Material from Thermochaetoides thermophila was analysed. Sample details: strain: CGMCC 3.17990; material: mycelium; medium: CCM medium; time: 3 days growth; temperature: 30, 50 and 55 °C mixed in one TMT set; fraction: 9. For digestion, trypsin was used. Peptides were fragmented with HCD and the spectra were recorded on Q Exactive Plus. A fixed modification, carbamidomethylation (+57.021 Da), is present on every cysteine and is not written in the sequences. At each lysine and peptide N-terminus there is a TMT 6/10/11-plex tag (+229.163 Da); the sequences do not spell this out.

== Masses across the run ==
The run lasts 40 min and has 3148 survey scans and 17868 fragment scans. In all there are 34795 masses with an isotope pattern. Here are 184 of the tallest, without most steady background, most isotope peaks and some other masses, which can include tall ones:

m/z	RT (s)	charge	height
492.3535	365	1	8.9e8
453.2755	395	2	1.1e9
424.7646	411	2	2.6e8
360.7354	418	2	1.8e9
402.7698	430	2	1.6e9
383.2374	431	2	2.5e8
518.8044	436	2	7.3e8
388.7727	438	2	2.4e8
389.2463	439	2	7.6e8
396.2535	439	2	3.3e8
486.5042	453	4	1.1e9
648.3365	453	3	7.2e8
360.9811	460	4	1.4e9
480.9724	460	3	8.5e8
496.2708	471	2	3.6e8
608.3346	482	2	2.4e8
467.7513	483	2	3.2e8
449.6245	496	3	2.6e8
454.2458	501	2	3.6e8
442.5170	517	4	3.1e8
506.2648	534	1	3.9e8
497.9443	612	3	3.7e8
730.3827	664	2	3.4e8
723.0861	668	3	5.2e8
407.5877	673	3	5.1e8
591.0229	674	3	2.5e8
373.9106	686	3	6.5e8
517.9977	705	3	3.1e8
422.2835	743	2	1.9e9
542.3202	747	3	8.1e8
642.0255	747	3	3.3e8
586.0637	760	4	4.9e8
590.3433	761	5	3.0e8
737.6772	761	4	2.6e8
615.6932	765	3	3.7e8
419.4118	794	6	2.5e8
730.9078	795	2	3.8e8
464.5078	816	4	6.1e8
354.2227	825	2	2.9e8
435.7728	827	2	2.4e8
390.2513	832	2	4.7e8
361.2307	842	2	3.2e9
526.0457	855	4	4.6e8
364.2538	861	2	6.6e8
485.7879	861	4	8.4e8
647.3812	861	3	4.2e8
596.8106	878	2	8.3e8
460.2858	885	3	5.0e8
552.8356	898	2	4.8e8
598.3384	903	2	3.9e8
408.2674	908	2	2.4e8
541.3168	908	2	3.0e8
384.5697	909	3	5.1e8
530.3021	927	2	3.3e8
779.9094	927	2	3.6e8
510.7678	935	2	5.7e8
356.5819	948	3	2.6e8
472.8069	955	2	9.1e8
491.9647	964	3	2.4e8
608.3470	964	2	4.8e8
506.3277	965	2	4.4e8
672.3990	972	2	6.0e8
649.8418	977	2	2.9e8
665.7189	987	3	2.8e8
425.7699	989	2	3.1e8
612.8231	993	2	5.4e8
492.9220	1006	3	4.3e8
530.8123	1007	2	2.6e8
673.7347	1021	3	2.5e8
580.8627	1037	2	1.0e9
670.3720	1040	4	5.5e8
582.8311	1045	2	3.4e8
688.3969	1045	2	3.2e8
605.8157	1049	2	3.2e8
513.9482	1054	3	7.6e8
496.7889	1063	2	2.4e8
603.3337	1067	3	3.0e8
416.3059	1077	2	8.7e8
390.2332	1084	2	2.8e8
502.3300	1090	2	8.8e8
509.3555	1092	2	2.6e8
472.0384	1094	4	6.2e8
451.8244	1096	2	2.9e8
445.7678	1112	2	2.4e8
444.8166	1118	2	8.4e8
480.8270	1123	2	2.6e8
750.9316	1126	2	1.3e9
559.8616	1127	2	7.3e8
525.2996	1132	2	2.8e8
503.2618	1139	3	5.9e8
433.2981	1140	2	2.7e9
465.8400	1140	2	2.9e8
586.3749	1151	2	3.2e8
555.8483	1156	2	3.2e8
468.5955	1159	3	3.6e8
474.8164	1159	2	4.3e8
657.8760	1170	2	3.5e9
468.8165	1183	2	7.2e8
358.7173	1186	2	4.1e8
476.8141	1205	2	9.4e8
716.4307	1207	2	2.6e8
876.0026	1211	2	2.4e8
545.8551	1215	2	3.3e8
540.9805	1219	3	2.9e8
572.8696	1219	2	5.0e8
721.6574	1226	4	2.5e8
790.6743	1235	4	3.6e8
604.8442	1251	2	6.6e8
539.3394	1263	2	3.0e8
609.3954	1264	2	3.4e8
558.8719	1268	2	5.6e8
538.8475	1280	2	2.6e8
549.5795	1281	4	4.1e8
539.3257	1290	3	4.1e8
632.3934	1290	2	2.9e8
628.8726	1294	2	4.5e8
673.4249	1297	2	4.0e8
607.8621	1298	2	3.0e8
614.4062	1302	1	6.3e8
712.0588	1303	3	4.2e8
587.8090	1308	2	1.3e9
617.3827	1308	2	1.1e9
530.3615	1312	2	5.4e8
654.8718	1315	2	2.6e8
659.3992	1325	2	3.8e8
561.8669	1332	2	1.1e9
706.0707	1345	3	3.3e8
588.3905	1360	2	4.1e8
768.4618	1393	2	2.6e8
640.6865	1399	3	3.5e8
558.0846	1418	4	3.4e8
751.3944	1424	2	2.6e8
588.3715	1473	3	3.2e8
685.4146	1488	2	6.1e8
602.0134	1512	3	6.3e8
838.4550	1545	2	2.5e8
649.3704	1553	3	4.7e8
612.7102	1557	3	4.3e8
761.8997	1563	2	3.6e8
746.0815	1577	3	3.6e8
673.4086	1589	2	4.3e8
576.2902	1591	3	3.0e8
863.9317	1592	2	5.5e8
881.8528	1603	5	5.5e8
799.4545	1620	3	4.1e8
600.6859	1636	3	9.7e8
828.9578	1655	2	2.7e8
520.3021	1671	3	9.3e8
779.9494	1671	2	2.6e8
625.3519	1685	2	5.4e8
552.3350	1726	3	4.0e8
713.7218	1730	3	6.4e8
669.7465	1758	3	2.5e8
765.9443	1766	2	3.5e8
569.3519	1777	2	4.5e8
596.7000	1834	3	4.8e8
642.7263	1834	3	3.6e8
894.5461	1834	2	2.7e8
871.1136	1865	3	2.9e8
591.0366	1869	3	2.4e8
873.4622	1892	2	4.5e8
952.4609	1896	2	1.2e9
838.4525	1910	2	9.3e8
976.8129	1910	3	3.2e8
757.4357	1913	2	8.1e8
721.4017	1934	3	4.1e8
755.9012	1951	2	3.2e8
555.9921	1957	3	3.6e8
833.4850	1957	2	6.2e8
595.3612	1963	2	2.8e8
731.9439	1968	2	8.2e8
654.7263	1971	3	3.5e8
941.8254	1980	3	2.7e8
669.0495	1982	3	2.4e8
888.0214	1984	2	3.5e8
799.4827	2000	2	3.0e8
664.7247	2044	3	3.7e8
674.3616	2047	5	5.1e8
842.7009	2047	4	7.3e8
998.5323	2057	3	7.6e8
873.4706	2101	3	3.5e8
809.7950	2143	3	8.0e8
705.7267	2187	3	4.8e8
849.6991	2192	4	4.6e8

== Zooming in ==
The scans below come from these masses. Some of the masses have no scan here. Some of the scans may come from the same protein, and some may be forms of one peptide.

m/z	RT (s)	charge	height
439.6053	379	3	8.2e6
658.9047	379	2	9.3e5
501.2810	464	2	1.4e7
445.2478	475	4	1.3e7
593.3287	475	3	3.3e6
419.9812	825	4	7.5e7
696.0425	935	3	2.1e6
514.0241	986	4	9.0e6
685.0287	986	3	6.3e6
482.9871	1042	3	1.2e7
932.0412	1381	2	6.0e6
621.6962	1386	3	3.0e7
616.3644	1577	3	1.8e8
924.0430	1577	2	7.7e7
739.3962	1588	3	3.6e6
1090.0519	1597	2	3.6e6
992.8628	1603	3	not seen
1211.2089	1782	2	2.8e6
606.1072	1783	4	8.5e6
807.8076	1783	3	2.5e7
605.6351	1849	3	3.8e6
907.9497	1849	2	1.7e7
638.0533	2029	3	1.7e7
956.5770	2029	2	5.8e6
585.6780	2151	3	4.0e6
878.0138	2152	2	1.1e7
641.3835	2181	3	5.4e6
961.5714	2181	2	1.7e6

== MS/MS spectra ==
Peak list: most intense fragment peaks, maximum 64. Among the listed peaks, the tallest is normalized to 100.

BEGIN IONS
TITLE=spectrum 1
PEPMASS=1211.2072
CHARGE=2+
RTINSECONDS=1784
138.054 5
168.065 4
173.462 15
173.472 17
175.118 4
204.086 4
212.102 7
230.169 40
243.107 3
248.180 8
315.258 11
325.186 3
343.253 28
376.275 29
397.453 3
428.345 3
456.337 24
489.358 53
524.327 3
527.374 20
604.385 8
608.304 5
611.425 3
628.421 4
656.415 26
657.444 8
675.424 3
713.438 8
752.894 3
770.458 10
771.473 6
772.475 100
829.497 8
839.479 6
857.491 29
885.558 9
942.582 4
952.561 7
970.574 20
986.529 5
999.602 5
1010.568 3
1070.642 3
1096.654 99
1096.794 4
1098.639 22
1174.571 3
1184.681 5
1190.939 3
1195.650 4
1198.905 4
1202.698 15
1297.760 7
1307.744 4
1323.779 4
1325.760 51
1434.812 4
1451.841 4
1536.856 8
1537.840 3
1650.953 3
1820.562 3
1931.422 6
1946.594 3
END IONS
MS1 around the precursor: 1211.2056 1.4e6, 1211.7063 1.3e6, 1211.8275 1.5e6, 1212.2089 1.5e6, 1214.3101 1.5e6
Proposed peptide: IIAEGGSIQNIPNIPADIK (confidence 0.99)
Fragment annotation:
y1+: 376.275
y2+: 489.358
y3+: 604.385
y4+: 675.424
y5+: 772.475
y6+: 885.558
y7+: 999.602
y8+: 1096.654
y10+: 1323.779
y11+: 1451.841
b1+: 343.253
b2+: 456.337
b3+: 527.374
b4+: 656.415
b5+: 713.438
b6+: 770.458
b7+: 857.491
b8+: 970.574
b9+: 1098.639
b11+: 1325.760
b13+: 1536.856
y11-NH3+: 1434.812
b7-H2O+: 839.479
b8-H2O+: 952.561
b10-NH3+: 1195.650
b11-H2O+: 1307.744
a1+: 315.258
a2+: 428.345
a4+: 628.421
a7+: 829.497
a8+: 942.582
a9+: 1070.642
a11+: 1297.760
precursor-NH3++: 1202.698
internal-PN: 212.102
internal-QN: 243.107
internal-NIP: 325.186
internal-PNIPAD: 608.304
intact tag: 230.169

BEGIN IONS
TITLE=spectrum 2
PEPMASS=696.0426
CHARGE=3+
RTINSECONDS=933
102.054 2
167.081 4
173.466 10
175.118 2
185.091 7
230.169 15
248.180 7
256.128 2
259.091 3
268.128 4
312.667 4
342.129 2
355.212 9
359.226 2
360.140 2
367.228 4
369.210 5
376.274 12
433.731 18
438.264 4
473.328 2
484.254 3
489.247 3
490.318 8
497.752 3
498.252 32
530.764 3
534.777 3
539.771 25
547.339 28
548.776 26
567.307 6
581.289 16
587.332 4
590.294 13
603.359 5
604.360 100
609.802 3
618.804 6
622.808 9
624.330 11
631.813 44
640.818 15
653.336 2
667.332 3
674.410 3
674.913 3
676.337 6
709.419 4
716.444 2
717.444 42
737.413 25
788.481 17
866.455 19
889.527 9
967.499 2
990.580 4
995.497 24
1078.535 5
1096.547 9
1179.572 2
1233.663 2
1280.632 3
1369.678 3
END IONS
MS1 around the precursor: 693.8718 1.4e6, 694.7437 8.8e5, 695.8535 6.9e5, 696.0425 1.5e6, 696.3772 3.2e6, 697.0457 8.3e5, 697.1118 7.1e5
Proposed peptide: HAEGIEETTTALGGNK (confidence 0.99)
Fragment annotation:
y1+: 376.274
y2+: 490.318
y3+: 547.339
y4+: 604.360
y5+: 717.444
y5++: 359.226
y6+: 788.481
y7+: 889.527
y8+: 990.580
b1+: 367.228
b2+: 438.264
b3+: 567.307
b4+: 624.330
b4++: 312.667
b5+: 737.413
b5++: 369.210
b6+: 866.455
b6++: 433.731
b7+: 995.497
b7++: 498.252
b8+: 1096.547
b8++: 548.776
b11+: 1369.678
y4-NH3+: 587.332
b7-H2O++: 489.247
b8-H2O+: 1078.535
b8-H2O++: 539.771
b9-H2O+: 1179.572
b9-H2O++: 590.294
b10-H2O+: 1280.632
b10-H2O++: 640.818
b11-H2O++: 676.337
a5+: 709.419
a7+: 967.499
internal-EE: 259.091
internal-EET-H2O: 342.129
internal-EET: 360.140
imm(E): 102.054
intact tag: 230.169

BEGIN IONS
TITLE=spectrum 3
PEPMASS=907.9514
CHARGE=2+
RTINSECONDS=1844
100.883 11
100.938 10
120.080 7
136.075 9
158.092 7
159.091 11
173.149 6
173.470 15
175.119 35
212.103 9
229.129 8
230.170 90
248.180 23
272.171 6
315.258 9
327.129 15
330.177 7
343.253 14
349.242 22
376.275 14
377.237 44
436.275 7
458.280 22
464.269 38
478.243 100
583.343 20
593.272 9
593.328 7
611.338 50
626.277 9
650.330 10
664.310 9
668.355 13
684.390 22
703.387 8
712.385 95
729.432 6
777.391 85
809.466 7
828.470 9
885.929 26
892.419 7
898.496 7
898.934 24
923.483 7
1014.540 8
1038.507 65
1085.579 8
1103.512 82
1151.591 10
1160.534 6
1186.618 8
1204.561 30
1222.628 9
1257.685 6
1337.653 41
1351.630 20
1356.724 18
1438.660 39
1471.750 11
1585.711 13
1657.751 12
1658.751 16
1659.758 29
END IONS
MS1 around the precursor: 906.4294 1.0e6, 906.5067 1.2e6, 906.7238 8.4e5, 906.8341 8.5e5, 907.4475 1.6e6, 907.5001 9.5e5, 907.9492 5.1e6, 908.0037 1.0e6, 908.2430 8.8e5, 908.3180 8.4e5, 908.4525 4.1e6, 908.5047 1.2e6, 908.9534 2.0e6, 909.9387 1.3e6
Proposed peptide: FSFTPNDIADMTAR (confidence 0.99)
Fragment annotation:
y1+: 175.119
y4+: 478.243
y5+: 593.272
y6+: 664.310
y7+: 777.391
y8+: 892.419
y10+: 1103.512
y11+: 1204.561
y12+: 1351.630
y13+: 1438.660
b1+: 377.237
b2+: 464.269
b3+: 611.338
b4+: 712.385
b6+: 923.483
b7+: 1038.507
b8+: 1151.591
b9+: 1222.628
b10+: 1337.653
y1-NH3+: 158.092
y2-NH3+: 229.129
y3-NH3+: 330.177
b3-H2O+: 593.328
a1+: 349.242
a2+: 436.275
a3+: 583.343
a4+: 684.390
internal-PN: 212.103
internal-PND: 327.129
internal-PNDIAD: 626.277
imm(F): 120.080
intact tag: 230.170
Probably mixed in: IDGLTAGETGLWVPR (2+), giving y2+ 272.171, b2+ 458.280, b5+ 729.432, y7+ 828.470, y9+ 1014.540, y10+ 1085.579, y11+ 1186.618, b11+ 1257.685, y13+ 1356.724, y14+ 1471.750

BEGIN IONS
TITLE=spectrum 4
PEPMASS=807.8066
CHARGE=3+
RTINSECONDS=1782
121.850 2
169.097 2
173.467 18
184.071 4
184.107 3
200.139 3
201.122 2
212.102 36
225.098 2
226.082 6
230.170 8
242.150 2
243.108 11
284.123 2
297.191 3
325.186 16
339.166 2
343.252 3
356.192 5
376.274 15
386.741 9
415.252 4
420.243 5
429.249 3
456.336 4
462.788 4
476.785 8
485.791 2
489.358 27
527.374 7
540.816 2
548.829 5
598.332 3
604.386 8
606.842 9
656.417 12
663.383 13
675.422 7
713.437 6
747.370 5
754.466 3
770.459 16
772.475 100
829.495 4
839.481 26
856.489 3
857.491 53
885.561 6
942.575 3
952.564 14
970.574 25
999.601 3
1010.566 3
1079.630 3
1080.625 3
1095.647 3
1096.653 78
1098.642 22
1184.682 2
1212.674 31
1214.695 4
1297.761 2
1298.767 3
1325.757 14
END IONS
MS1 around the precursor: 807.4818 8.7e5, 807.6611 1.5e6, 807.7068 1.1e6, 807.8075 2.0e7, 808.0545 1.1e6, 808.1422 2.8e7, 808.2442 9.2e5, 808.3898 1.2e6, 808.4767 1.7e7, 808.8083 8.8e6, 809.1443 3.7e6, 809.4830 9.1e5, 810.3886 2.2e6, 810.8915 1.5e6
Same neutral mass as scan 1, in a different charge state and at about the same time. Recurring here: scan 1's y1+, y2+, y3+, y4+, y5+, y6+, y7+ and y8+.
Proposed peptide: IIAEGGSIQNIPNIPADIK (confidence 0.99)
Fragment annotation:
y1+: 376.274
y2+: 489.358
y3+: 604.386
y4+: 675.422
y5+: 772.475
y5++: 386.741
y6+: 885.561
y7+: 999.601
y8+: 1096.653
y8++: 548.829
b1+: 343.252
b2+: 456.336
b3+: 527.374
b4+: 656.417
b5+: 713.437
b6+: 770.459
b7+: 857.491
b8+: 970.574
b9+: 1098.642
b10+: 1212.674
b11+: 1325.757
y5-H2O+: 754.466
y8-NH3+: 1079.630
b7-H2O+: 839.481
b8-H2O+: 952.564
b9-H2O+: 1080.625
a7+: 829.495
a8+: 942.575
a10+: 1184.682
a11+: 1297.761
internal-PA: 169.097
internal-PN-CO: 184.107
internal-SI: 201.122
internal-PN: 212.102
internal-IQ: 242.150
internal-QN: 243.108
internal-PAD: 284.123
internal-NIP: 325.186
internal-IQN: 356.192
intact tag: 230.170
a11+ isotope: 1298.767

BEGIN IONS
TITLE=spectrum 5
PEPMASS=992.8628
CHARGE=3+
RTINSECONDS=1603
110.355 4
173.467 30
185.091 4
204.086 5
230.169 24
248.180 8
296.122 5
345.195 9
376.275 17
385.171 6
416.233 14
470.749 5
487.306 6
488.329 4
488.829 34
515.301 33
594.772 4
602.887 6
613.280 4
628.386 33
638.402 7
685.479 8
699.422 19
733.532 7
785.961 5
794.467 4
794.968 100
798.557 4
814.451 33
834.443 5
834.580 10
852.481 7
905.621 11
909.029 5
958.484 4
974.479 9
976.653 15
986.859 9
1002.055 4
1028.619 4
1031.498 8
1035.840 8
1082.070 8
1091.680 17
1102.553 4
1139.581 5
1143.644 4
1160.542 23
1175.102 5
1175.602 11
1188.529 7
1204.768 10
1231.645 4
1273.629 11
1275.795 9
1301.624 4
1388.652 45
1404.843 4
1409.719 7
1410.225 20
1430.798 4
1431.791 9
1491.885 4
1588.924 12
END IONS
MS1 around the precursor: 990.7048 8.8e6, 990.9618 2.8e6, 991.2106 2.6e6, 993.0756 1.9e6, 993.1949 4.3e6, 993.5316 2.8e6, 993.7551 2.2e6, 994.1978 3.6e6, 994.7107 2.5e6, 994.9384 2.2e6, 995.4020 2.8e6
Proposed peptide: DAVIADCGELDPSEALDAATKK (confidence 0.99)
Fragment annotation:
y1+: 376.275
y2+: 733.532
y3+: 834.580
y4+: 905.621
y5+: 976.653
y5++: 488.829
y6+: 1091.680
y7+: 1204.768
y7++: 602.887
y8+: 1275.795
y8++: 638.402
y9+: 1404.843
y10+: 1491.885
y11+: 1588.924
y11++: 794.968
y12++: 852.481
y13++: 909.029
y15++: 1002.055
y16++: 1082.070
y17++: 1139.581
y18++: 1175.102
y19++: 1231.645
b1+: 345.195
b2+: 416.233
b3+: 515.301
b4+: 628.386
b5+: 699.422
b6+: 814.451
b7+: 974.479
b8+: 1031.498
b9+: 1160.542
b10+: 1273.629
b11+: 1388.652
y11-H2O++: 785.961
a3+: 487.306
precursor-H2O+++: 986.859
internal-PS: 185.091
internal-PSEA: 385.171
internal-PSEALD: 613.280
intact tag: 230.169
y18++ isotope: 1175.602
Probably mixed in: EHSFLDDDLPVIK (2+), giving y4+ 685.479, b6+ 958.484, y7+ 1028.619, y8+ 1143.644, b8+ 1188.529, b9+ 1301.624

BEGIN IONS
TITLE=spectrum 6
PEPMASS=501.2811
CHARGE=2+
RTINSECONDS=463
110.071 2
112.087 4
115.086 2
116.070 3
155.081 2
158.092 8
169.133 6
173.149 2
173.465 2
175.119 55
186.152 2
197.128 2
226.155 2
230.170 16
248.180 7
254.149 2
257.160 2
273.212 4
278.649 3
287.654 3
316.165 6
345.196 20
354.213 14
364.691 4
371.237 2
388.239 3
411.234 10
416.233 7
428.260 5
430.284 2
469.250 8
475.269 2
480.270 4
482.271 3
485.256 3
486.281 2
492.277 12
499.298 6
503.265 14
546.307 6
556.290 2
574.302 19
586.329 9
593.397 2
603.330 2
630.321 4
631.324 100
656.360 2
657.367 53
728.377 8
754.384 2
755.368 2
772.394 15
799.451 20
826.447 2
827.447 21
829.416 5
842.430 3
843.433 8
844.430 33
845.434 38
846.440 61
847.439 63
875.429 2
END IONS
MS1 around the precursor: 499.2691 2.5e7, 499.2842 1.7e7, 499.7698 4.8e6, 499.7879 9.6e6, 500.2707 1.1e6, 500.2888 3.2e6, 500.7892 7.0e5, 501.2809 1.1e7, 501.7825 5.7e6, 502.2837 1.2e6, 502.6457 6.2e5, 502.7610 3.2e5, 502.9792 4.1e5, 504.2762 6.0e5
Proposed peptide: DASAGPVR (confidence 0.99)
Fragment annotation:
y1+: 175.119
y3+: 371.237
y4+: 428.260
y5+: 499.298
y6+: 586.329
y7+: 657.367
b1+: 345.196
b2+: 416.233
b3+: 503.265
b4+: 574.302
b5+: 631.324
b6+: 728.377
b7+: 827.447
y1-NH3+: 158.092
y2-NH3+: 257.160
y3-NH3+: 354.213
y4-NH3+: 411.234
y5-NH3+: 482.271
b3-H2O+: 485.256
b4-H2O+: 556.290
a2+: 388.239
a3+: 475.269
a4+: 546.307
a5+: 603.330
a7+: 799.451
precursor-H2O++: 492.277
internal-GP: 155.081
internal-PV-CO: 169.133
internal-PV: 197.128
internal-GPV: 254.149
imm(R-NH3): 112.087
intact tag: 230.170

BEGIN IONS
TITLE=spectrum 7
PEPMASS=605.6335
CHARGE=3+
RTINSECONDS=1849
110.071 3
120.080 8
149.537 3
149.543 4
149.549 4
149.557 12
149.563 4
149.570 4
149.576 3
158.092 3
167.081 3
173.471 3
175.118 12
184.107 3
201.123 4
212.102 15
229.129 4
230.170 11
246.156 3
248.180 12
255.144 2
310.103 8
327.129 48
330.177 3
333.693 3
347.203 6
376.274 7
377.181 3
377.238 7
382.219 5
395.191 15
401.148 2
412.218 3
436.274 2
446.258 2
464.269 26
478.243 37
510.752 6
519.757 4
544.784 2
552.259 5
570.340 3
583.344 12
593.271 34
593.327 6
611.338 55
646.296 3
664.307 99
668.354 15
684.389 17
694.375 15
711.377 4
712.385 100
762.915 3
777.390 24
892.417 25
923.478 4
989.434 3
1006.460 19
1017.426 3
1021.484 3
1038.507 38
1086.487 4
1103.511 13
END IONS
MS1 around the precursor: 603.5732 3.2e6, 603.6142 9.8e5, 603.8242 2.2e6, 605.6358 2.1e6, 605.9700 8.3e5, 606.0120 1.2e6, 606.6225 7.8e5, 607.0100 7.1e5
Same neutral mass as scan 3, at another charge and at about the same time. Shared peaks include scan 3's b7+, y1+, y4+, y5+, y6+, y7+, y8+ and y10+.
Proposed peptide: FSFTPNDIADMTAR (confidence 0.99)
Fragment annotation:
y1+: 175.118
y2+: 246.156
y3+: 347.203
y4+: 478.243
y5+: 593.271
y6+: 664.307
y7+: 777.390
y8+: 892.417
y9+: 1006.460
y10+: 1103.511
y10++: 552.259
b1+: 377.238
b2+: 464.269
b3+: 611.338
b4+: 712.385
b6+: 923.478
b7+: 1038.507
y1-NH3+: 158.092
y2-NH3+: 229.129
y3-NH3+: 330.177
y6-H2O+: 646.296
y9-NH3+: 989.434
y10-NH3+: 1086.487
b2-H2O+: 446.258
b3-H2O+: 593.327
b4-H2O+: 694.375
b7-NH3+: 1021.484
a2+: 436.274
a3+: 583.344
a4+: 684.389
internal-PN-CO: 184.107
internal-PN: 212.102
internal-PND: 327.129
imm(F): 120.080
intact tag: 230.170

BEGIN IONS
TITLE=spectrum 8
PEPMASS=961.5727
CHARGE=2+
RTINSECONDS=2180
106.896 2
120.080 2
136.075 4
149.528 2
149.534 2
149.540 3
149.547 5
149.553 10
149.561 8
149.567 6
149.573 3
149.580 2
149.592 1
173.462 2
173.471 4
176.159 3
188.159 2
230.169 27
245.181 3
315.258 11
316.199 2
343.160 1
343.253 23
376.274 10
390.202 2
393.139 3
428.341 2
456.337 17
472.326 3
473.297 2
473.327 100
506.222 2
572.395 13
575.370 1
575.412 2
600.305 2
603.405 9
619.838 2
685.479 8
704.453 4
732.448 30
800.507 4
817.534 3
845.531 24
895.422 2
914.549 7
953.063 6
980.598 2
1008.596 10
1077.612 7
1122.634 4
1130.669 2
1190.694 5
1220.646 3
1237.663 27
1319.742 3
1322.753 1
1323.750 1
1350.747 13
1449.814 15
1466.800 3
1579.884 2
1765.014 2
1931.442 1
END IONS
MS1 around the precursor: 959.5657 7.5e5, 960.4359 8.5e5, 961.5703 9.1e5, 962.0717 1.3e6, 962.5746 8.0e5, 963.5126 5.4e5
Proposed peptide: IIFELYNDIVPK (confidence 0.99)
Fragment annotation:
y1+: 376.274
y2+: 473.327
y3+: 572.395
y4+: 685.479
y5+: 800.507
y6+: 914.549
y7+: 1077.612
y8+: 1190.694
y9+: 1319.742
y10+: 1466.800
y11+: 1579.884
b1+: 343.253
b2+: 456.337
b3+: 603.405
b4+: 732.448
b5+: 845.531
b6+: 1008.596
b7+: 1122.634
b8+: 1237.663
b9+: 1350.747
b10+: 1449.814
b8-NH3+: 1220.646
a1+: 315.258
a2+: 428.341
a3+: 575.412
a4+: 704.453
a5+: 817.534
a6+: 980.598
a9+: 1322.753
precursor-NH3++: 953.063
internal-NDI: 343.160
internal-IFE: 390.202
internal-YND: 393.139
internal-LYND: 506.222
imm(F): 120.080
imm(Y): 136.075
intact tag: 230.169
a9+ isotope: 1323.750

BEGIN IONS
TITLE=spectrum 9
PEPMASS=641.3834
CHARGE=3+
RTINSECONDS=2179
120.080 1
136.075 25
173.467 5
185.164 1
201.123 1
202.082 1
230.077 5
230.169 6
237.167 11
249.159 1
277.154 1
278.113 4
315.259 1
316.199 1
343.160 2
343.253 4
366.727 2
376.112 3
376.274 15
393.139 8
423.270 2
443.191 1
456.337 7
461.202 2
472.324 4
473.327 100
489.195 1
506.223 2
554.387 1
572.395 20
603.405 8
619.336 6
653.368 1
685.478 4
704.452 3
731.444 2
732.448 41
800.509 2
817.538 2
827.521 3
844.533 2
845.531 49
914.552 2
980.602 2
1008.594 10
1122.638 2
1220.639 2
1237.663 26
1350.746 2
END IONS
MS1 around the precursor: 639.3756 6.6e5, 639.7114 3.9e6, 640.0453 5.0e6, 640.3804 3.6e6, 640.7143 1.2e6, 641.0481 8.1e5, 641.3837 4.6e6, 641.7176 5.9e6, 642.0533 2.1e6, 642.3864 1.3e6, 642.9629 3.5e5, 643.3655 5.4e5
Same neutral mass as scan 8, at another charge and at about the same time. Recurring here: scan 8's b8+, b9+, y1+, y2+, y3+, y4+, y5+ and y6+.
Proposed peptide: IIFELYNDIVPK (confidence 0.99)
Fragment annotation:
y1+: 376.274
y2+: 473.327
y2++: 237.167
y3+: 572.395
y4+: 685.478
y5+: 800.509
y6+: 914.552
b1+: 343.253
b2+: 456.337
b3+: 603.405
b4+: 732.448
b5+: 845.531
b6+: 1008.594
b7+: 1122.638
b8+: 1237.663
b9+: 1350.746
y3-H2O+: 554.387
b5-H2O+: 827.521
b8-NH3+: 1220.639
a1+: 315.259
a4+: 704.452
a5+: 817.538
a6+: 980.602
internal-ND-CO: 202.082
internal-ND: 230.077
internal-LY-CO: 249.159
internal-LY: 277.154
internal-YN: 278.113
internal-NDI: 343.160
internal-YND: 393.139
internal-LYND: 506.223
imm(F): 120.080
imm(Y): 136.075
intact tag: 230.169

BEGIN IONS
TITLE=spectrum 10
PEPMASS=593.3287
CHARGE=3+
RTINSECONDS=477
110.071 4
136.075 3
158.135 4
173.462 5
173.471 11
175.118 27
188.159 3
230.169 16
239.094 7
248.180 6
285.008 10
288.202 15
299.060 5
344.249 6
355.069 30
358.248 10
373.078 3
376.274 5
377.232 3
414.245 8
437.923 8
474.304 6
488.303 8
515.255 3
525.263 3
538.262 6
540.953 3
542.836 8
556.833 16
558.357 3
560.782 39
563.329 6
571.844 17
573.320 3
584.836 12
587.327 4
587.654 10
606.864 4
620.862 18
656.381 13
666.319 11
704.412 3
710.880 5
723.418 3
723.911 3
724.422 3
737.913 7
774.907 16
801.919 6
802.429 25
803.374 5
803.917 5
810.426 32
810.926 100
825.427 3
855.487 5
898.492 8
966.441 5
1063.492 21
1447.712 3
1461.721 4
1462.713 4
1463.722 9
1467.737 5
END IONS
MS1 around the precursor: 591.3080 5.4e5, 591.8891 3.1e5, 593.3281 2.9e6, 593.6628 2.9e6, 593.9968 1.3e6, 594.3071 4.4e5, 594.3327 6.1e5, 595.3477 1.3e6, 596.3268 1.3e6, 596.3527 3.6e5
Proposed peptide: GAKPYHQAYER (confidence 0.99)
Fragment annotation:
y1+: 175.118
y4+: 538.262
y5+: 666.319
y6+: 803.374
y7+: 966.441
y8+: 1063.492
y9++: 710.880
b3++: 358.248
b5++: 488.303
b6++: 556.833
b7++: 620.862
b8++: 656.381
b9++: 737.913
b10++: 802.429
precursor-H2O+++: 587.327
precursor-NH3+++: 587.654
imm(H): 110.071
imm(Y): 136.075
intact tag: 230.169

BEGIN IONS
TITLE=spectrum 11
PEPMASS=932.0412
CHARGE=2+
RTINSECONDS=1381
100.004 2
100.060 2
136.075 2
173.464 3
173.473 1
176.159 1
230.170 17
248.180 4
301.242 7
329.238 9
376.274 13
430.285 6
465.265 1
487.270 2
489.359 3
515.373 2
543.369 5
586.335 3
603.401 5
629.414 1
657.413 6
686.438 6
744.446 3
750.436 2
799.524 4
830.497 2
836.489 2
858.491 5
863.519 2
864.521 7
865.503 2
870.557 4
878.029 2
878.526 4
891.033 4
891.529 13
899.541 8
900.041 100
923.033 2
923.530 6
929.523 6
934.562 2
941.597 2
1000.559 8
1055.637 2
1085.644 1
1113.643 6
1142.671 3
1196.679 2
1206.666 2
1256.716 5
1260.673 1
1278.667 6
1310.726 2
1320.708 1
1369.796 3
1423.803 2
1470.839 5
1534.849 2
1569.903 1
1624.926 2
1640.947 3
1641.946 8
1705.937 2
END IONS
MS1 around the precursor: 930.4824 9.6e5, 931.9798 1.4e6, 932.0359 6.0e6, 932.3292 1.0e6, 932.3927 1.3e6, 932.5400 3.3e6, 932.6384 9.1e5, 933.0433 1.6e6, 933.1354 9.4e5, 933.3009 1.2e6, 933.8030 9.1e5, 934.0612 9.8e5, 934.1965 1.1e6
Proposed peptide: VTLNSNAALM(+15.99)NIK (confidence 0.99)
Fragment annotation:
y1+: 376.274
y2+: 489.359
y3+: 603.401
y4+: 750.436
y5+: 863.519
y6+: 934.562
y9+: 1206.666
y10+: 1320.708
y12+: 1534.849
b1+: 329.238
b2+: 430.285
b3+: 543.369
b4+: 657.413
b5+: 744.446
b6+: 858.491
b7+: 929.523
b8+: 1000.559
b9+: 1113.643
b10+: 1260.673
y4-CH4SO+: 686.438
y5-CH4SO+: 799.524
y6-CH4SO+: 870.557
y7-CH4SO+: 941.597
y8-CH4SO+: 1055.637
y9-CH4SO+: 1142.671
y10-CH4SO+: 1256.716
y11-CH4SO+: 1369.796
y12-CH4SO+: 1470.839
b10-CH4SO+: 1196.679
b11-CH4SO+: 1310.726
b12-CH4SO+: 1423.803
a1+: 301.242
a3+: 515.373
a4+: 629.414
a9+: 1085.644
precursor-CH4SO++: 900.041
precursor-H2O++: 923.033
precursor-NH3++: 923.530
intact tag: 230.170

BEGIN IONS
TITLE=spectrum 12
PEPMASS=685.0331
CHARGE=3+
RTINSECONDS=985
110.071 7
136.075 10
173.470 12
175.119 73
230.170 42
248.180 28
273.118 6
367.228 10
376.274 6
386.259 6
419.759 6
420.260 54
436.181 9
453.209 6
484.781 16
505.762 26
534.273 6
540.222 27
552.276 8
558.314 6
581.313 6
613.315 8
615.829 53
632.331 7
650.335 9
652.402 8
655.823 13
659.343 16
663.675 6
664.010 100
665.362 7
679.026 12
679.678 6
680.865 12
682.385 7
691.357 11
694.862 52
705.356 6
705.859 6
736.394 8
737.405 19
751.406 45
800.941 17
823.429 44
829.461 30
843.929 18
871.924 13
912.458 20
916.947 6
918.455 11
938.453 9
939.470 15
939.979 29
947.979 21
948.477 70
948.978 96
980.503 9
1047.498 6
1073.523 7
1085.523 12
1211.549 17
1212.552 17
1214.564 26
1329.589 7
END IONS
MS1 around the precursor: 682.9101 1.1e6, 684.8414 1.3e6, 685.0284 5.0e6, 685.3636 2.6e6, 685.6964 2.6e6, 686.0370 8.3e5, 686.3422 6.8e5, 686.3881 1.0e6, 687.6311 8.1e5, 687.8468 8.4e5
Proposed peptide: HKDEFDSAIVYDR (confidence 0.90)
Fragment annotation:
y1+: 175.119
y3+: 453.209
y4+: 552.276
y5+: 665.362
y6+: 736.394
y7+: 823.429
y8+: 938.453
y9+: 1085.523
y10+: 1214.564
y11+: 1329.589
y12++: 843.929
b1+: 367.228
b3++: 420.260
b4++: 484.781
b5++: 558.314
b6++: 615.829
b7++: 659.343
b8++: 694.862
b9++: 751.406
b10++: 800.941
b12++: 939.979
y2-NH3+: 273.118
y3-NH3+: 436.181
b7-H2O++: 650.335
precursor-H2O+++: 679.026
imm(H): 110.071
imm(Y): 136.075
intact tag: 230.170

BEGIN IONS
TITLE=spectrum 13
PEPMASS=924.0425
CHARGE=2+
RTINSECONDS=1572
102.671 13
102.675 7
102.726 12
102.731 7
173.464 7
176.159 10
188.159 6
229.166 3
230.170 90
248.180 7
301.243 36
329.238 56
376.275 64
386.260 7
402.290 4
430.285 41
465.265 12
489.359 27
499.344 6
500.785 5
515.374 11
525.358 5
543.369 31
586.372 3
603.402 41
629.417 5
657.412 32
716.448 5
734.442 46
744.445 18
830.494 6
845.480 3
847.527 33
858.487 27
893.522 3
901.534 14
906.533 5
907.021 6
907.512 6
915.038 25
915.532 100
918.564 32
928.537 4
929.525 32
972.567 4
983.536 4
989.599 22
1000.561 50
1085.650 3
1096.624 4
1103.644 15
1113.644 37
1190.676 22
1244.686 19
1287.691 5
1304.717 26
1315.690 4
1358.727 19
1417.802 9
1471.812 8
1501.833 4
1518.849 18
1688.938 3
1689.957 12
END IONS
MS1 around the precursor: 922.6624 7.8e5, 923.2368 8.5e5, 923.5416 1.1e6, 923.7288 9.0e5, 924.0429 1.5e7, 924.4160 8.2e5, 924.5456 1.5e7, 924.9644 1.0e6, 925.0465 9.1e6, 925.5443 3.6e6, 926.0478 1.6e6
Compared with scan 11, the neutral mass is about 16.00 Da lighter. The peaks in common include that scan's b5+, b6+, b7+, b8+, b9+, y1+, y2+ and y3+. Moved by the same mass: that scan's b10+ to 1244.686, y4+ to 734.442, y5+ to 847.527, y6+ to 918.564, y9+ to 1190.676.
Proposed peptide: VTLNSNAALMNIK (confidence 0.99)
Fragment annotation:
y1+: 376.275
y2+: 489.359
y3+: 603.402
y4+: 734.442
y5+: 847.527
y6+: 918.564
y7+: 989.599
y8+: 1103.644
y9+: 1190.676
y10+: 1304.717
y11+: 1417.802
y12+: 1518.849
b1+: 329.238
b2+: 430.285
b3+: 543.369
b4+: 657.412
b5+: 744.445
b6+: 858.487
b7+: 929.525
b8+: 1000.561
b9+: 1113.644
b10+: 1244.686
b11+: 1358.727
b12+: 1471.812
y3-NH3+: 586.372
y5-NH3+: 830.494
y6-NH3+: 901.534
y7-NH3+: 972.567
y10-NH3+: 1287.691
y12-NH3+: 1501.833
b3-H2O+: 525.358
b8-NH3+: 983.536
b9-NH3+: 1096.624
a1+: 301.243
a2+: 402.290
a3+: 515.374
a4+: 629.417
a5+: 716.448
a9+: 1085.650
precursor-H2O++: 915.038
precursor-NH3++: 915.532
intact tag: 230.170

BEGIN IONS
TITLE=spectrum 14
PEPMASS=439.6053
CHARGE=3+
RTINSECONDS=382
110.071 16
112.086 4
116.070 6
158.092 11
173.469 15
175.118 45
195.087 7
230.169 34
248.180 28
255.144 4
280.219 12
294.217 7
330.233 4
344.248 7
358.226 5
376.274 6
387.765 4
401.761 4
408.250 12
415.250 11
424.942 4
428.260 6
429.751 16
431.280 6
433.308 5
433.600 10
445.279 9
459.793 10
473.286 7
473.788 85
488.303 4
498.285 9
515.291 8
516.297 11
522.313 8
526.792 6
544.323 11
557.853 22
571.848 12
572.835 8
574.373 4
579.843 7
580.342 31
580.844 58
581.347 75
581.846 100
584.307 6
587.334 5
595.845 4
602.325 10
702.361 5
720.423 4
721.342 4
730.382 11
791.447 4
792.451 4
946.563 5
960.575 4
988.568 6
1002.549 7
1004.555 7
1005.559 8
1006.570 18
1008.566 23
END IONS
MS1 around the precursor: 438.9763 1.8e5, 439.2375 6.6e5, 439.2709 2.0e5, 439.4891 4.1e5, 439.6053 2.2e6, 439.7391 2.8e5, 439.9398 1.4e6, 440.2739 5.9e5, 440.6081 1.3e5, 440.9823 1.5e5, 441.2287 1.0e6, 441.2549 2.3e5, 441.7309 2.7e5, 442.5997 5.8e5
Proposed peptide: KQSSGPVR (confidence 0.99)
Fragment annotation:
y1+: 175.118
y4+: 428.260
y5+: 515.291
y6+: 602.325
y7+: 730.382
b1++: 294.217
b3++: 401.761
b4++: 445.279
b5+: 946.563
b5++: 473.788
b6++: 522.313
b7++: 571.848
y1-NH3+: 158.092
precursor-H2O+++: 433.600
imm(R-NH3): 112.086
intact tag: 230.169

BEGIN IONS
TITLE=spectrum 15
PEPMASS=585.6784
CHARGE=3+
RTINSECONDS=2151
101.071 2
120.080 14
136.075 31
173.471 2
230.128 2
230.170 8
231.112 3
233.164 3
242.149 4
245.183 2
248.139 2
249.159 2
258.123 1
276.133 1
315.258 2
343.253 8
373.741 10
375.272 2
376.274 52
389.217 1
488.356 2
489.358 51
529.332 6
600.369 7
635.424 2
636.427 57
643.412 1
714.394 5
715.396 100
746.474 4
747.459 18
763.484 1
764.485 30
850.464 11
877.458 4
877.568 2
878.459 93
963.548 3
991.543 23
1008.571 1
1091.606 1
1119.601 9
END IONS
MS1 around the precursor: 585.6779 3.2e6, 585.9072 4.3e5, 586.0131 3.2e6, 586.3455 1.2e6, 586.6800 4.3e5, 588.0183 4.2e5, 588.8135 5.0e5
Proposed peptide: IWADYIQFLK (confidence 0.99)
Fragment annotation:
y1+: 376.274
y2+: 489.358
y2++: 245.183
y3+: 636.427
y4+: 764.485
y5+: 877.568
b1+: 343.253
b2+: 529.332
b3+: 600.369
b4+: 715.396
b5+: 878.459
b6+: 991.543
b7+: 1119.601
y4-H2O+: 746.474
y4-NH3+: 747.459
a1+: 315.258
a5+: 850.464
a6+: 963.548
a7+: 1091.606
internal-WA-CO: 230.128
internal-IQ: 242.149
internal-QF-CO: 248.139
internal-WA: 258.123
internal-QF: 276.133
internal-IQF: 389.217
imm(Q): 101.071
imm(F): 120.080
imm(Y): 136.075
intact tag: 230.170

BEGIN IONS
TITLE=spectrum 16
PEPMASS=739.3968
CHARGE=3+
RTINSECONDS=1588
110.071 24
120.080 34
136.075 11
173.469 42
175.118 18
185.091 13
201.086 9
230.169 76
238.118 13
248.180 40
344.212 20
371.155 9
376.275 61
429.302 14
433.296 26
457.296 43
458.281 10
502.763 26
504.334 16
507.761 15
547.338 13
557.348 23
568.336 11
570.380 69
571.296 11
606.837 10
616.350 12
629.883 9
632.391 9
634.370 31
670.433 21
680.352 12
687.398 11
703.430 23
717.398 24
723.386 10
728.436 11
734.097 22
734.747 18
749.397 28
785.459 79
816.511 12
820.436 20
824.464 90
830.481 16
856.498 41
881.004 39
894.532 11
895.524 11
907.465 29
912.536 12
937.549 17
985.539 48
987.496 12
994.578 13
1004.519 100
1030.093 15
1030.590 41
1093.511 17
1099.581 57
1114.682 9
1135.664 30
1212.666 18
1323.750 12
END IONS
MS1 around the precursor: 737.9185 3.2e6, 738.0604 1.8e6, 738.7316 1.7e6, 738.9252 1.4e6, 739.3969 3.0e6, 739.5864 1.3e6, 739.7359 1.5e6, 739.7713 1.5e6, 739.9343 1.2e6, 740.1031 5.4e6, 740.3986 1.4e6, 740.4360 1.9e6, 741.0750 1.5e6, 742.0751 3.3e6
Proposed peptide: IDVLDAENLPSADSNGK (confidence 0.99)
Fragment annotation:
y1+: 376.275
y2+: 433.296
y3+: 547.338
y4+: 634.370
y5+: 749.397
y6+: 820.436
y7+: 907.465
y8+: 1004.519
y8++: 502.763
b2+: 458.281
b3+: 557.348
b4+: 670.433
b5+: 785.459
b6+: 856.498
b7+: 985.539
b8+: 1099.581
b9+: 1212.666
y8-NH3+: 987.496
internal-PSAD: 371.155
intact tag: 230.169

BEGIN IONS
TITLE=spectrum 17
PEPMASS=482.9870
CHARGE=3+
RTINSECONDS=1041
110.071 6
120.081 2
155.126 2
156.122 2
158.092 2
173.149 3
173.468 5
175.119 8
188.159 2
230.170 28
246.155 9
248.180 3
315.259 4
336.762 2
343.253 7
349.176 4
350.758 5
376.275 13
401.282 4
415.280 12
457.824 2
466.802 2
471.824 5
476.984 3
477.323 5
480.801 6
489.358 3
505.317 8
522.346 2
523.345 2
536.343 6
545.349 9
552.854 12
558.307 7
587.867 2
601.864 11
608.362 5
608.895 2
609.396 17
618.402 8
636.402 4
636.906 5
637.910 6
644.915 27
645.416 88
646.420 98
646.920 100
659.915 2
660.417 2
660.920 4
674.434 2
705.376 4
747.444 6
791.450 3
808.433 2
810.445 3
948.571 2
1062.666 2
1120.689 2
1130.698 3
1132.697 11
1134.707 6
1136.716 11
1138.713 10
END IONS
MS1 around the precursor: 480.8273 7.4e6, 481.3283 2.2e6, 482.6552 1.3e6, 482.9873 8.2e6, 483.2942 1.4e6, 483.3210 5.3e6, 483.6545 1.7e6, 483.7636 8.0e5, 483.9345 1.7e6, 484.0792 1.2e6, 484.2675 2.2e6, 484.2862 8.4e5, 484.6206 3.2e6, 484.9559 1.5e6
Proposed peptide: KLELTRAR with an M+2 precursor (confidence 0.85)
Fragment annotation:
y1+: 175.119
y2+: 246.155
b2++: 350.758
b3++: 415.280
b4++: 471.824
b5++: 522.346
y1-NH3+: 158.092
intact tag: 230.170

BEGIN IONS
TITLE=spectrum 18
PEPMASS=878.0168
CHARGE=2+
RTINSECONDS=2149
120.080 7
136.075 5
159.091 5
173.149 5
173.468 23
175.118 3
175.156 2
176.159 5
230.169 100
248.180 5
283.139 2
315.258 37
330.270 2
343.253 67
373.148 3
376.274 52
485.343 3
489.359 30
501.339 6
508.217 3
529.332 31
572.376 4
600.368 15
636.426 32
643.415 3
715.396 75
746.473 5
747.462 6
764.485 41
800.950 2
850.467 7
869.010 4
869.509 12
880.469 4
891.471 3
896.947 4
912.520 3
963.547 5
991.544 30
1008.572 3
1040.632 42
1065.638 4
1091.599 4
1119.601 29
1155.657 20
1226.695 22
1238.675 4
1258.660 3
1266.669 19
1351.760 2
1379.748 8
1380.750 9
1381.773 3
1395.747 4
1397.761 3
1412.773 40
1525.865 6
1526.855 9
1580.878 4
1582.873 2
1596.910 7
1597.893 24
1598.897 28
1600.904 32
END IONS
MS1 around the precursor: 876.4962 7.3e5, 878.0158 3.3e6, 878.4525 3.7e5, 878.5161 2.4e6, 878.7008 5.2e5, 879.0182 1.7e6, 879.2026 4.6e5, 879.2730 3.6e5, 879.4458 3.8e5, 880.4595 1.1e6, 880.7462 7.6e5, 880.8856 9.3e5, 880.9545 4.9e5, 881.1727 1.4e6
Same neutral mass as scan 15, in a different charge state and at about the same time. Shared peaks include that scan's b3+, b4+, b6+, b7+, y1+, y2+, y3+ and y4+.
Proposed peptide: IWADYIQFLK (confidence 0.99)
Fragment annotation:
y1+: 376.274
y2+: 489.359
y3+: 636.426
y4+: 764.485
y6+: 1040.632
y7+: 1155.657
y8+: 1226.695
y9+: 1412.773
b1+: 343.253
b2+: 529.332
b3+: 600.368
b4+: 715.396
b6+: 991.544
b7+: 1119.601
b8+: 1266.669
b9+: 1379.748
y4-H2O+: 746.473
y4-NH3+: 747.462
y9-NH3+: 1395.747
a1+: 315.258
a2+: 501.339
a3+: 572.376
a6+: 963.547
a7+: 1091.599
a8+: 1238.675
a9+: 1351.760
precursor-H2O++: 869.010
internal-WAD: 373.148
imm(F): 120.080
imm(Y): 136.075
imm(W): 159.091
intact tag: 230.169
b9+ isotope: 1380.750

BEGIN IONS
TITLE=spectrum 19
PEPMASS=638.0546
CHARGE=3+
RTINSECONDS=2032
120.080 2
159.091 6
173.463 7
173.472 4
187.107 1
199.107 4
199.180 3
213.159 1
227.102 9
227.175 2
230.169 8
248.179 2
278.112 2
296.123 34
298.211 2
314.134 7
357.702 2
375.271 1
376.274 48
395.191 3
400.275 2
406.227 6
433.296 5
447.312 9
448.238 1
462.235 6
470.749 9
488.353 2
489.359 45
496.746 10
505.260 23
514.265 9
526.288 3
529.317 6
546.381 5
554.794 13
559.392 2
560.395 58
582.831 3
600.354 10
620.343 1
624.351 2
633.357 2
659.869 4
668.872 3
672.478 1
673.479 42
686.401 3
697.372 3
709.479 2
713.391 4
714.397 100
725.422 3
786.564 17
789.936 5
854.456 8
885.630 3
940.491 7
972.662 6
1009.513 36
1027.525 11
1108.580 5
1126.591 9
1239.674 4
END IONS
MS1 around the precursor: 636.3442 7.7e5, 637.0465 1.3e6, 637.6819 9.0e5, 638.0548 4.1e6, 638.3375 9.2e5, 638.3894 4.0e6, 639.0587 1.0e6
Proposed peptide: GIEANPESVLLALK (confidence 0.99)
Fragment annotation:
y1+: 376.274
y2+: 489.359
y3+: 560.395
y4+: 673.479
y5+: 786.564
y6+: 885.630
y7+: 972.662
b2+: 400.275
b3+: 529.317
b4+: 600.354
b5+: 714.397
b7+: 940.491
b8+: 1027.525
b9+: 1126.591
b10+: 1239.674
b5-NH3+: 697.372
b8-H2O+: 1009.513
b9-H2O+: 1108.580
a5+: 686.401
internal-SV: 187.107
internal-PE-CO: 199.107
internal-LL-CO: 199.180
internal-VL: 213.159
internal-PE: 227.102
internal-LL: 227.175
internal-PES-H2O: 296.123
internal-LLA: 298.211
internal-PES: 314.134
internal-PESVL: 526.288
intact tag: 230.169

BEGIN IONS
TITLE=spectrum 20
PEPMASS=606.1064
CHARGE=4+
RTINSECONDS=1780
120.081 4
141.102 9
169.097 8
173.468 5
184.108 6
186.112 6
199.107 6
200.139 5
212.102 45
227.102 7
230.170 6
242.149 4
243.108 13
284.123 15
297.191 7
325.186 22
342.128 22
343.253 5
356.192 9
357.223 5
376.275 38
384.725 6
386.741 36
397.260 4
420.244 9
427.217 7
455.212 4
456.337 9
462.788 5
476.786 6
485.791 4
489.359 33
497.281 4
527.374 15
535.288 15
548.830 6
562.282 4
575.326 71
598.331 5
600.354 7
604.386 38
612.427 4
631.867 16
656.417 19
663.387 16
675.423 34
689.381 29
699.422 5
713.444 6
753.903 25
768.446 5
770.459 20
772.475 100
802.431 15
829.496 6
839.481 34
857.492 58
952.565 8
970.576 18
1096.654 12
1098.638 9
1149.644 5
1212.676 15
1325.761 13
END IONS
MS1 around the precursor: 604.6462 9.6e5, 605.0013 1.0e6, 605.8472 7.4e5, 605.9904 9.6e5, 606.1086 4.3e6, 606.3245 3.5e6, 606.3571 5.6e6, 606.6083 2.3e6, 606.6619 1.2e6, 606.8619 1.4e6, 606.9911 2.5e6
The same neutral mass as scan 4, in a different charge state and at about the same time. Shared peaks include that scan's y1+, y2+, y3+, y4+, y5+, y5++, y8+ and y8++.
Proposed peptide: IIAEGGSIQNIPNIPADIK (confidence 0.99)
Fragment annotation:
y1+: 376.275
y2+: 489.359
y3+: 604.386
y4+: 675.423
y5+: 772.475
y5++: 386.741
y8+: 1096.654
y8++: 548.830
b1+: 343.253
b2+: 456.337
b3+: 527.374
b4+: 656.417
b5+: 713.444
b6+: 770.459
b7+: 857.492
b8+: 970.576
b9+: 1098.638
b10+: 1212.676
b11+: 1325.761
b7-H2O+: 839.481
b8-H2O+: 952.565
a7+: 829.496
internal-PA-CO: 141.102
internal-PA: 169.097
internal-PN-CO: 184.108
internal-PN: 212.102
internal-IQ: 242.149
internal-QN: 243.108
internal-PAD: 284.123
internal-NIP: 325.186
internal-IQN: 356.192
intact tag: 230.170

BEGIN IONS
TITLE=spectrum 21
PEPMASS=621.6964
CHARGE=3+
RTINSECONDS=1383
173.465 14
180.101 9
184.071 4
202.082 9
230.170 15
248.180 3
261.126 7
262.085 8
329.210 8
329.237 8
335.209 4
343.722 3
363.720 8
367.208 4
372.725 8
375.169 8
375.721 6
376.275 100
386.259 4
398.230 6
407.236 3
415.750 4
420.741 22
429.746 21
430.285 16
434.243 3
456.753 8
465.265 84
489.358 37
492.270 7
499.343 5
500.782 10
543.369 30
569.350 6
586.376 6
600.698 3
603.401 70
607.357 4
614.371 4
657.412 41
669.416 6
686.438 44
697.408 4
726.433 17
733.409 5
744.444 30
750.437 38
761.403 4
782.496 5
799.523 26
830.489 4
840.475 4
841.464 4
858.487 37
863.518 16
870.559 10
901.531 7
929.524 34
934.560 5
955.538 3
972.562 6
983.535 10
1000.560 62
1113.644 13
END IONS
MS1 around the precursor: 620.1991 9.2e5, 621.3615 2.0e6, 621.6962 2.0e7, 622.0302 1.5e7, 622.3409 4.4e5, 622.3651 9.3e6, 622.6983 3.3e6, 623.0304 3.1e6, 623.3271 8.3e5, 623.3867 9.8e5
The same neutral mass as scan 11, in a different charge state and at about the same time. Recurring here: that scan's b8+, b9+, y1+, y2+, y3+, y4+, y5+ and y6+.
Proposed peptide: VTLNSNAALM(+15.99)NIK (confidence 0.99)
Fragment annotation:
y1+: 376.275
y2+: 489.358
y3+: 603.401
y4+: 750.437
y4++: 375.721
y5+: 863.518
y6+: 934.560
b1+: 329.237
b2+: 430.285
b3+: 543.369
b4+: 657.412
b5+: 744.444
b6+: 858.487
b7+: 929.524
b8+: 1000.560
b9+: 1113.644
y3-NH3+: 586.376
y4-CH4SO+: 686.438
y4-NH3+: 733.409
y4-CH4SO++: 343.722
y4-NH3++: 367.208
y5-CH4SO+: 799.523
y6-CH4SO+: 870.559
b5-H2O+: 726.433
b6-H2O+: 840.475
b6-NH3+: 841.464
b8-NH3+: 983.535
a6+: 830.489
a7+: 901.531
a8+: 972.562
internal-NS-H2O: 184.071
internal-NS: 202.082
internal-LM(+15.99): 261.126
internal-M(+15.99)N: 262.085
internal-LM(+15.99)N: 375.169
intact tag: 230.170

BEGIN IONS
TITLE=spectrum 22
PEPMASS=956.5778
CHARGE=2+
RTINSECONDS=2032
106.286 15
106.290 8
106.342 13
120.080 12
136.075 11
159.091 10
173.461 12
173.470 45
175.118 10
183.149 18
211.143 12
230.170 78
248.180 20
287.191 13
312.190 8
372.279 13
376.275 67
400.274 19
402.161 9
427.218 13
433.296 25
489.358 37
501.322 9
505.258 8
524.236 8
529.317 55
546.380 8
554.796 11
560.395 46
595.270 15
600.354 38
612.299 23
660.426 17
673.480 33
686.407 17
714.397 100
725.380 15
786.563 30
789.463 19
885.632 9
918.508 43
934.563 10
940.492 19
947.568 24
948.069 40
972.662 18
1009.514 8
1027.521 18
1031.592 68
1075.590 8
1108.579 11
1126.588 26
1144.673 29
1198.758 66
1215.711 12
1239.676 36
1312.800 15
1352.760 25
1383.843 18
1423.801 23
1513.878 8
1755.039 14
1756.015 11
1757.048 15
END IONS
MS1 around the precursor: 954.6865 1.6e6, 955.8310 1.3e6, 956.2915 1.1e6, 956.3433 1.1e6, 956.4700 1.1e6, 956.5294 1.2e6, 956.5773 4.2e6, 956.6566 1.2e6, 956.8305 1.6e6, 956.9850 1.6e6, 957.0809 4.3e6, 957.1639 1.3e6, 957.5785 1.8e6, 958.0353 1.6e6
The same neutral mass as scan 19, at another charge and at about the same time. Shared peaks include that scan's b10+, y1+, y2+, y3+, y4+, y5+, y6+ and y7+.
Proposed peptide: GIEANPESVLLALK (confidence 0.99)
Fragment annotation:
y1+: 376.275
y2+: 489.358
y3+: 560.395
y4+: 673.480
y5+: 786.563
y6+: 885.632
y7+: 972.662
y9+: 1198.758
y10+: 1312.800
y11+: 1383.843
b1+: 287.191
b2+: 400.274
b3+: 529.317
b4+: 600.354
b5+: 714.397
b7+: 940.492
b8+: 1027.521
b9+: 1126.588
b10+: 1239.676
b11+: 1352.760
b12+: 1423.801
b8-H2O+: 1009.514
b9-H2O+: 1108.579
a2+: 372.279
a3+: 501.322
precursor-H2O++: 947.568
precursor-NH3++: 948.069
intact tag: 230.170

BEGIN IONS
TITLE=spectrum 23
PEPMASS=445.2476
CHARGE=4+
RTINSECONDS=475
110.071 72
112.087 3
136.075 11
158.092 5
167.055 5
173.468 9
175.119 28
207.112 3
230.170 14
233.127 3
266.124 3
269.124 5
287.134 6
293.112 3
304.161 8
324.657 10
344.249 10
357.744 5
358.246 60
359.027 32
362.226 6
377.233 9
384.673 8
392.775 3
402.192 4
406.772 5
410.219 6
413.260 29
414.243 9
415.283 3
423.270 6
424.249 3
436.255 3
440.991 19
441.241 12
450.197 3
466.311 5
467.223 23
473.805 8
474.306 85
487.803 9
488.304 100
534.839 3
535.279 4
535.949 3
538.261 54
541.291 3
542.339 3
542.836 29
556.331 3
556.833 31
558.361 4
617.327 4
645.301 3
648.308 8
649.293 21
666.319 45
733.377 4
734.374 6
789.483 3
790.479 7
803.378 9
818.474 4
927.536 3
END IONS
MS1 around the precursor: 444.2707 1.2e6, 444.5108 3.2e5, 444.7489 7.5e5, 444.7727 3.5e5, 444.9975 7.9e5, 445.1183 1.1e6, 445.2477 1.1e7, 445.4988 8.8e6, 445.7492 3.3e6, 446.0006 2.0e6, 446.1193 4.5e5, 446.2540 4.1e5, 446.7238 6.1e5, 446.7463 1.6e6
Same neutral mass as scan 10, in a different charge state and at about the same time. Recurring here: scan 10's b3++, b5++, b6++, y1+, y4+, y5+ and y6+.
Proposed peptide: GAKPYHQAYER (confidence 0.99)
Fragment annotation:
y1+: 175.119
y2+: 304.161
y3+: 467.223
y4+: 538.261
y5+: 666.319
y6+: 803.378
y6++: 402.192
b3++: 358.246
b4++: 406.772
b5++: 488.304
b6++: 556.833
b7+++: 414.243
y1-NH3+: 158.092
y2-NH3+: 287.134
y3-NH3+: 450.197
y5-H2O+: 648.308
y5-NH3+: 649.293
y5-H2O++: 324.657
precursor-NH3++++: 440.991
internal-HQ: 266.124
internal-YE: 293.112
imm(H): 110.071
imm(R-NH3): 112.087
imm(Y): 136.075
intact tag: 230.170
precursor-NH3++++ isotope: 441.241

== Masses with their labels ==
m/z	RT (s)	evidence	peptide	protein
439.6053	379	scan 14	KQSSGPVR	Putative lipid-binding protein (G0SC68)
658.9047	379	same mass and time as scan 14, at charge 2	KQSSGPVR	Putative lipid-binding protein (G0SC68)
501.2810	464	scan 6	DASAGPVR	Putative lipid-binding protein (G0SC68)
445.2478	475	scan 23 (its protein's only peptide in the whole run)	GAKPYHQAYER	Formyltetrahydrofolate deformylase-like protein (G0S0M1) (rests on one peptide)
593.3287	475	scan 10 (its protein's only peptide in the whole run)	GAKPYHQAYER	Formyltetrahydrofolate deformylase-like protein (G0S0M1) (rests on one peptide)
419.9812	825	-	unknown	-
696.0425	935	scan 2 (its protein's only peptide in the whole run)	HAEGIEETTTALGGNK	Uncharacterized protein (G0RYU5) (rests on one peptide)
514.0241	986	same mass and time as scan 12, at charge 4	HKDEFDSAIVYDR	Ribonucleoside-diphosphate reductase (G0RYL1)
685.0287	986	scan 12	HKDEFDSAIVYDR	Ribonucleoside-diphosphate reductase (G0RYL1)
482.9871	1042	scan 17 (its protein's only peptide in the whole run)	KLELTRAR with an M+2 precursor	Uncharacterized protein (G0RYU5) (rests on one peptide)
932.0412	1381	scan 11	VTLNSNAALM(+15.99)NIK	peptidylprolyl isomerase (G0S9J9)
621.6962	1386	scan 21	VTLNSNAALM(+15.99)NIK	peptidylprolyl isomerase (G0S9J9)
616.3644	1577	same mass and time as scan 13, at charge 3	VTLNSNAALMNIK	peptidylprolyl isomerase (G0S9J9)
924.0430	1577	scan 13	VTLNSNAALMNIK	peptidylprolyl isomerase (G0S9J9)
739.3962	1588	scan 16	IDVLDAENLPSADSNGK	Putative lipid-binding protein (G0SC68)
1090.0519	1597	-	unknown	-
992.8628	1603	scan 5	DAVIADCGELDPSEALDAATKK	peptidylprolyl isomerase (G0S9J9)
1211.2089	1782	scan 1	IIAEGGSIQNIPNIPADIK	Ribonucleoside-diphosphate reductase (G0RYL1)
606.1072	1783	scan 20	IIAEGGSIQNIPNIPADIK	Ribonucleoside-diphosphate reductase (G0RYL1)
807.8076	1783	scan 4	IIAEGGSIQNIPNIPADIK	Ribonucleoside-diphosphate reductase (G0RYL1)
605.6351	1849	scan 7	FSFTPNDIADMTAR	Putative lipid-binding protein (G0SC68)
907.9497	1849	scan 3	FSFTPNDIADMTAR	Putative lipid-binding protein (G0SC68)
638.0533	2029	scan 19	GIEANPESVLLALK	mRNA 3'-end-processing protein RNA14 (G0S2D8)
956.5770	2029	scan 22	GIEANPESVLLALK	mRNA 3'-end-processing protein RNA14 (G0S2D8)
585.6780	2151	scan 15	IWADYIQFLK	mRNA 3'-end-processing protein RNA14 (G0S2D8)
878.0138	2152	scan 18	IWADYIQFLK	mRNA 3'-end-processing protein RNA14 (G0S2D8)
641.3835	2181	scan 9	IIFELYNDIVPK	peptidylprolyl isomerase (G0S9J9)
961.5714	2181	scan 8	IIFELYNDIVPK	peptidylprolyl isomerase (G0S9J9)

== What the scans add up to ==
- Scans 1, 4, 12 and 20: 2 peptides of Ribonucleoside-diphosphate reductase (CTHT_0007080, G0RYL1, Chaetomium thermophilum). These scans cover residues 127-139 and 660-678 of its 910 residues.
- Scans 2 and 17: 2 peptides of Uncharacterized protein (CTHT_0000610, G0RYU5, Chaetomium thermophilum). These scans cover residues 7-14 and 132-147 of its 147 residues.
- Scans 3, 6, 7, 14 and 16: 4 peptides of Putative lipid-binding protein (CTHT_0056130, G0SC68, Chaetomium thermophilum). These scans cover residues 6-13, 301-314, 1099-1115 and 1366-1373 of its 1993 residues.
- Scans 5, 8, 9, 11, 13 and 21: 3 peptides of peptidylprolyl isomerase (CTHT_0046150, G0S9J9, Chaetomium thermophilum). These scans cover residues 34-45, 176-197 and 280-292 of its 382 residues.
- Scans 15, 18, 19 and 22: 2 peptides of mRNA 3'-end-processing protein RNA14 (CTHT_0016880, G0S2D8, Chaetomium thermophilum). These scans cover residues 289-298 and 481-494 of its 1112 residues.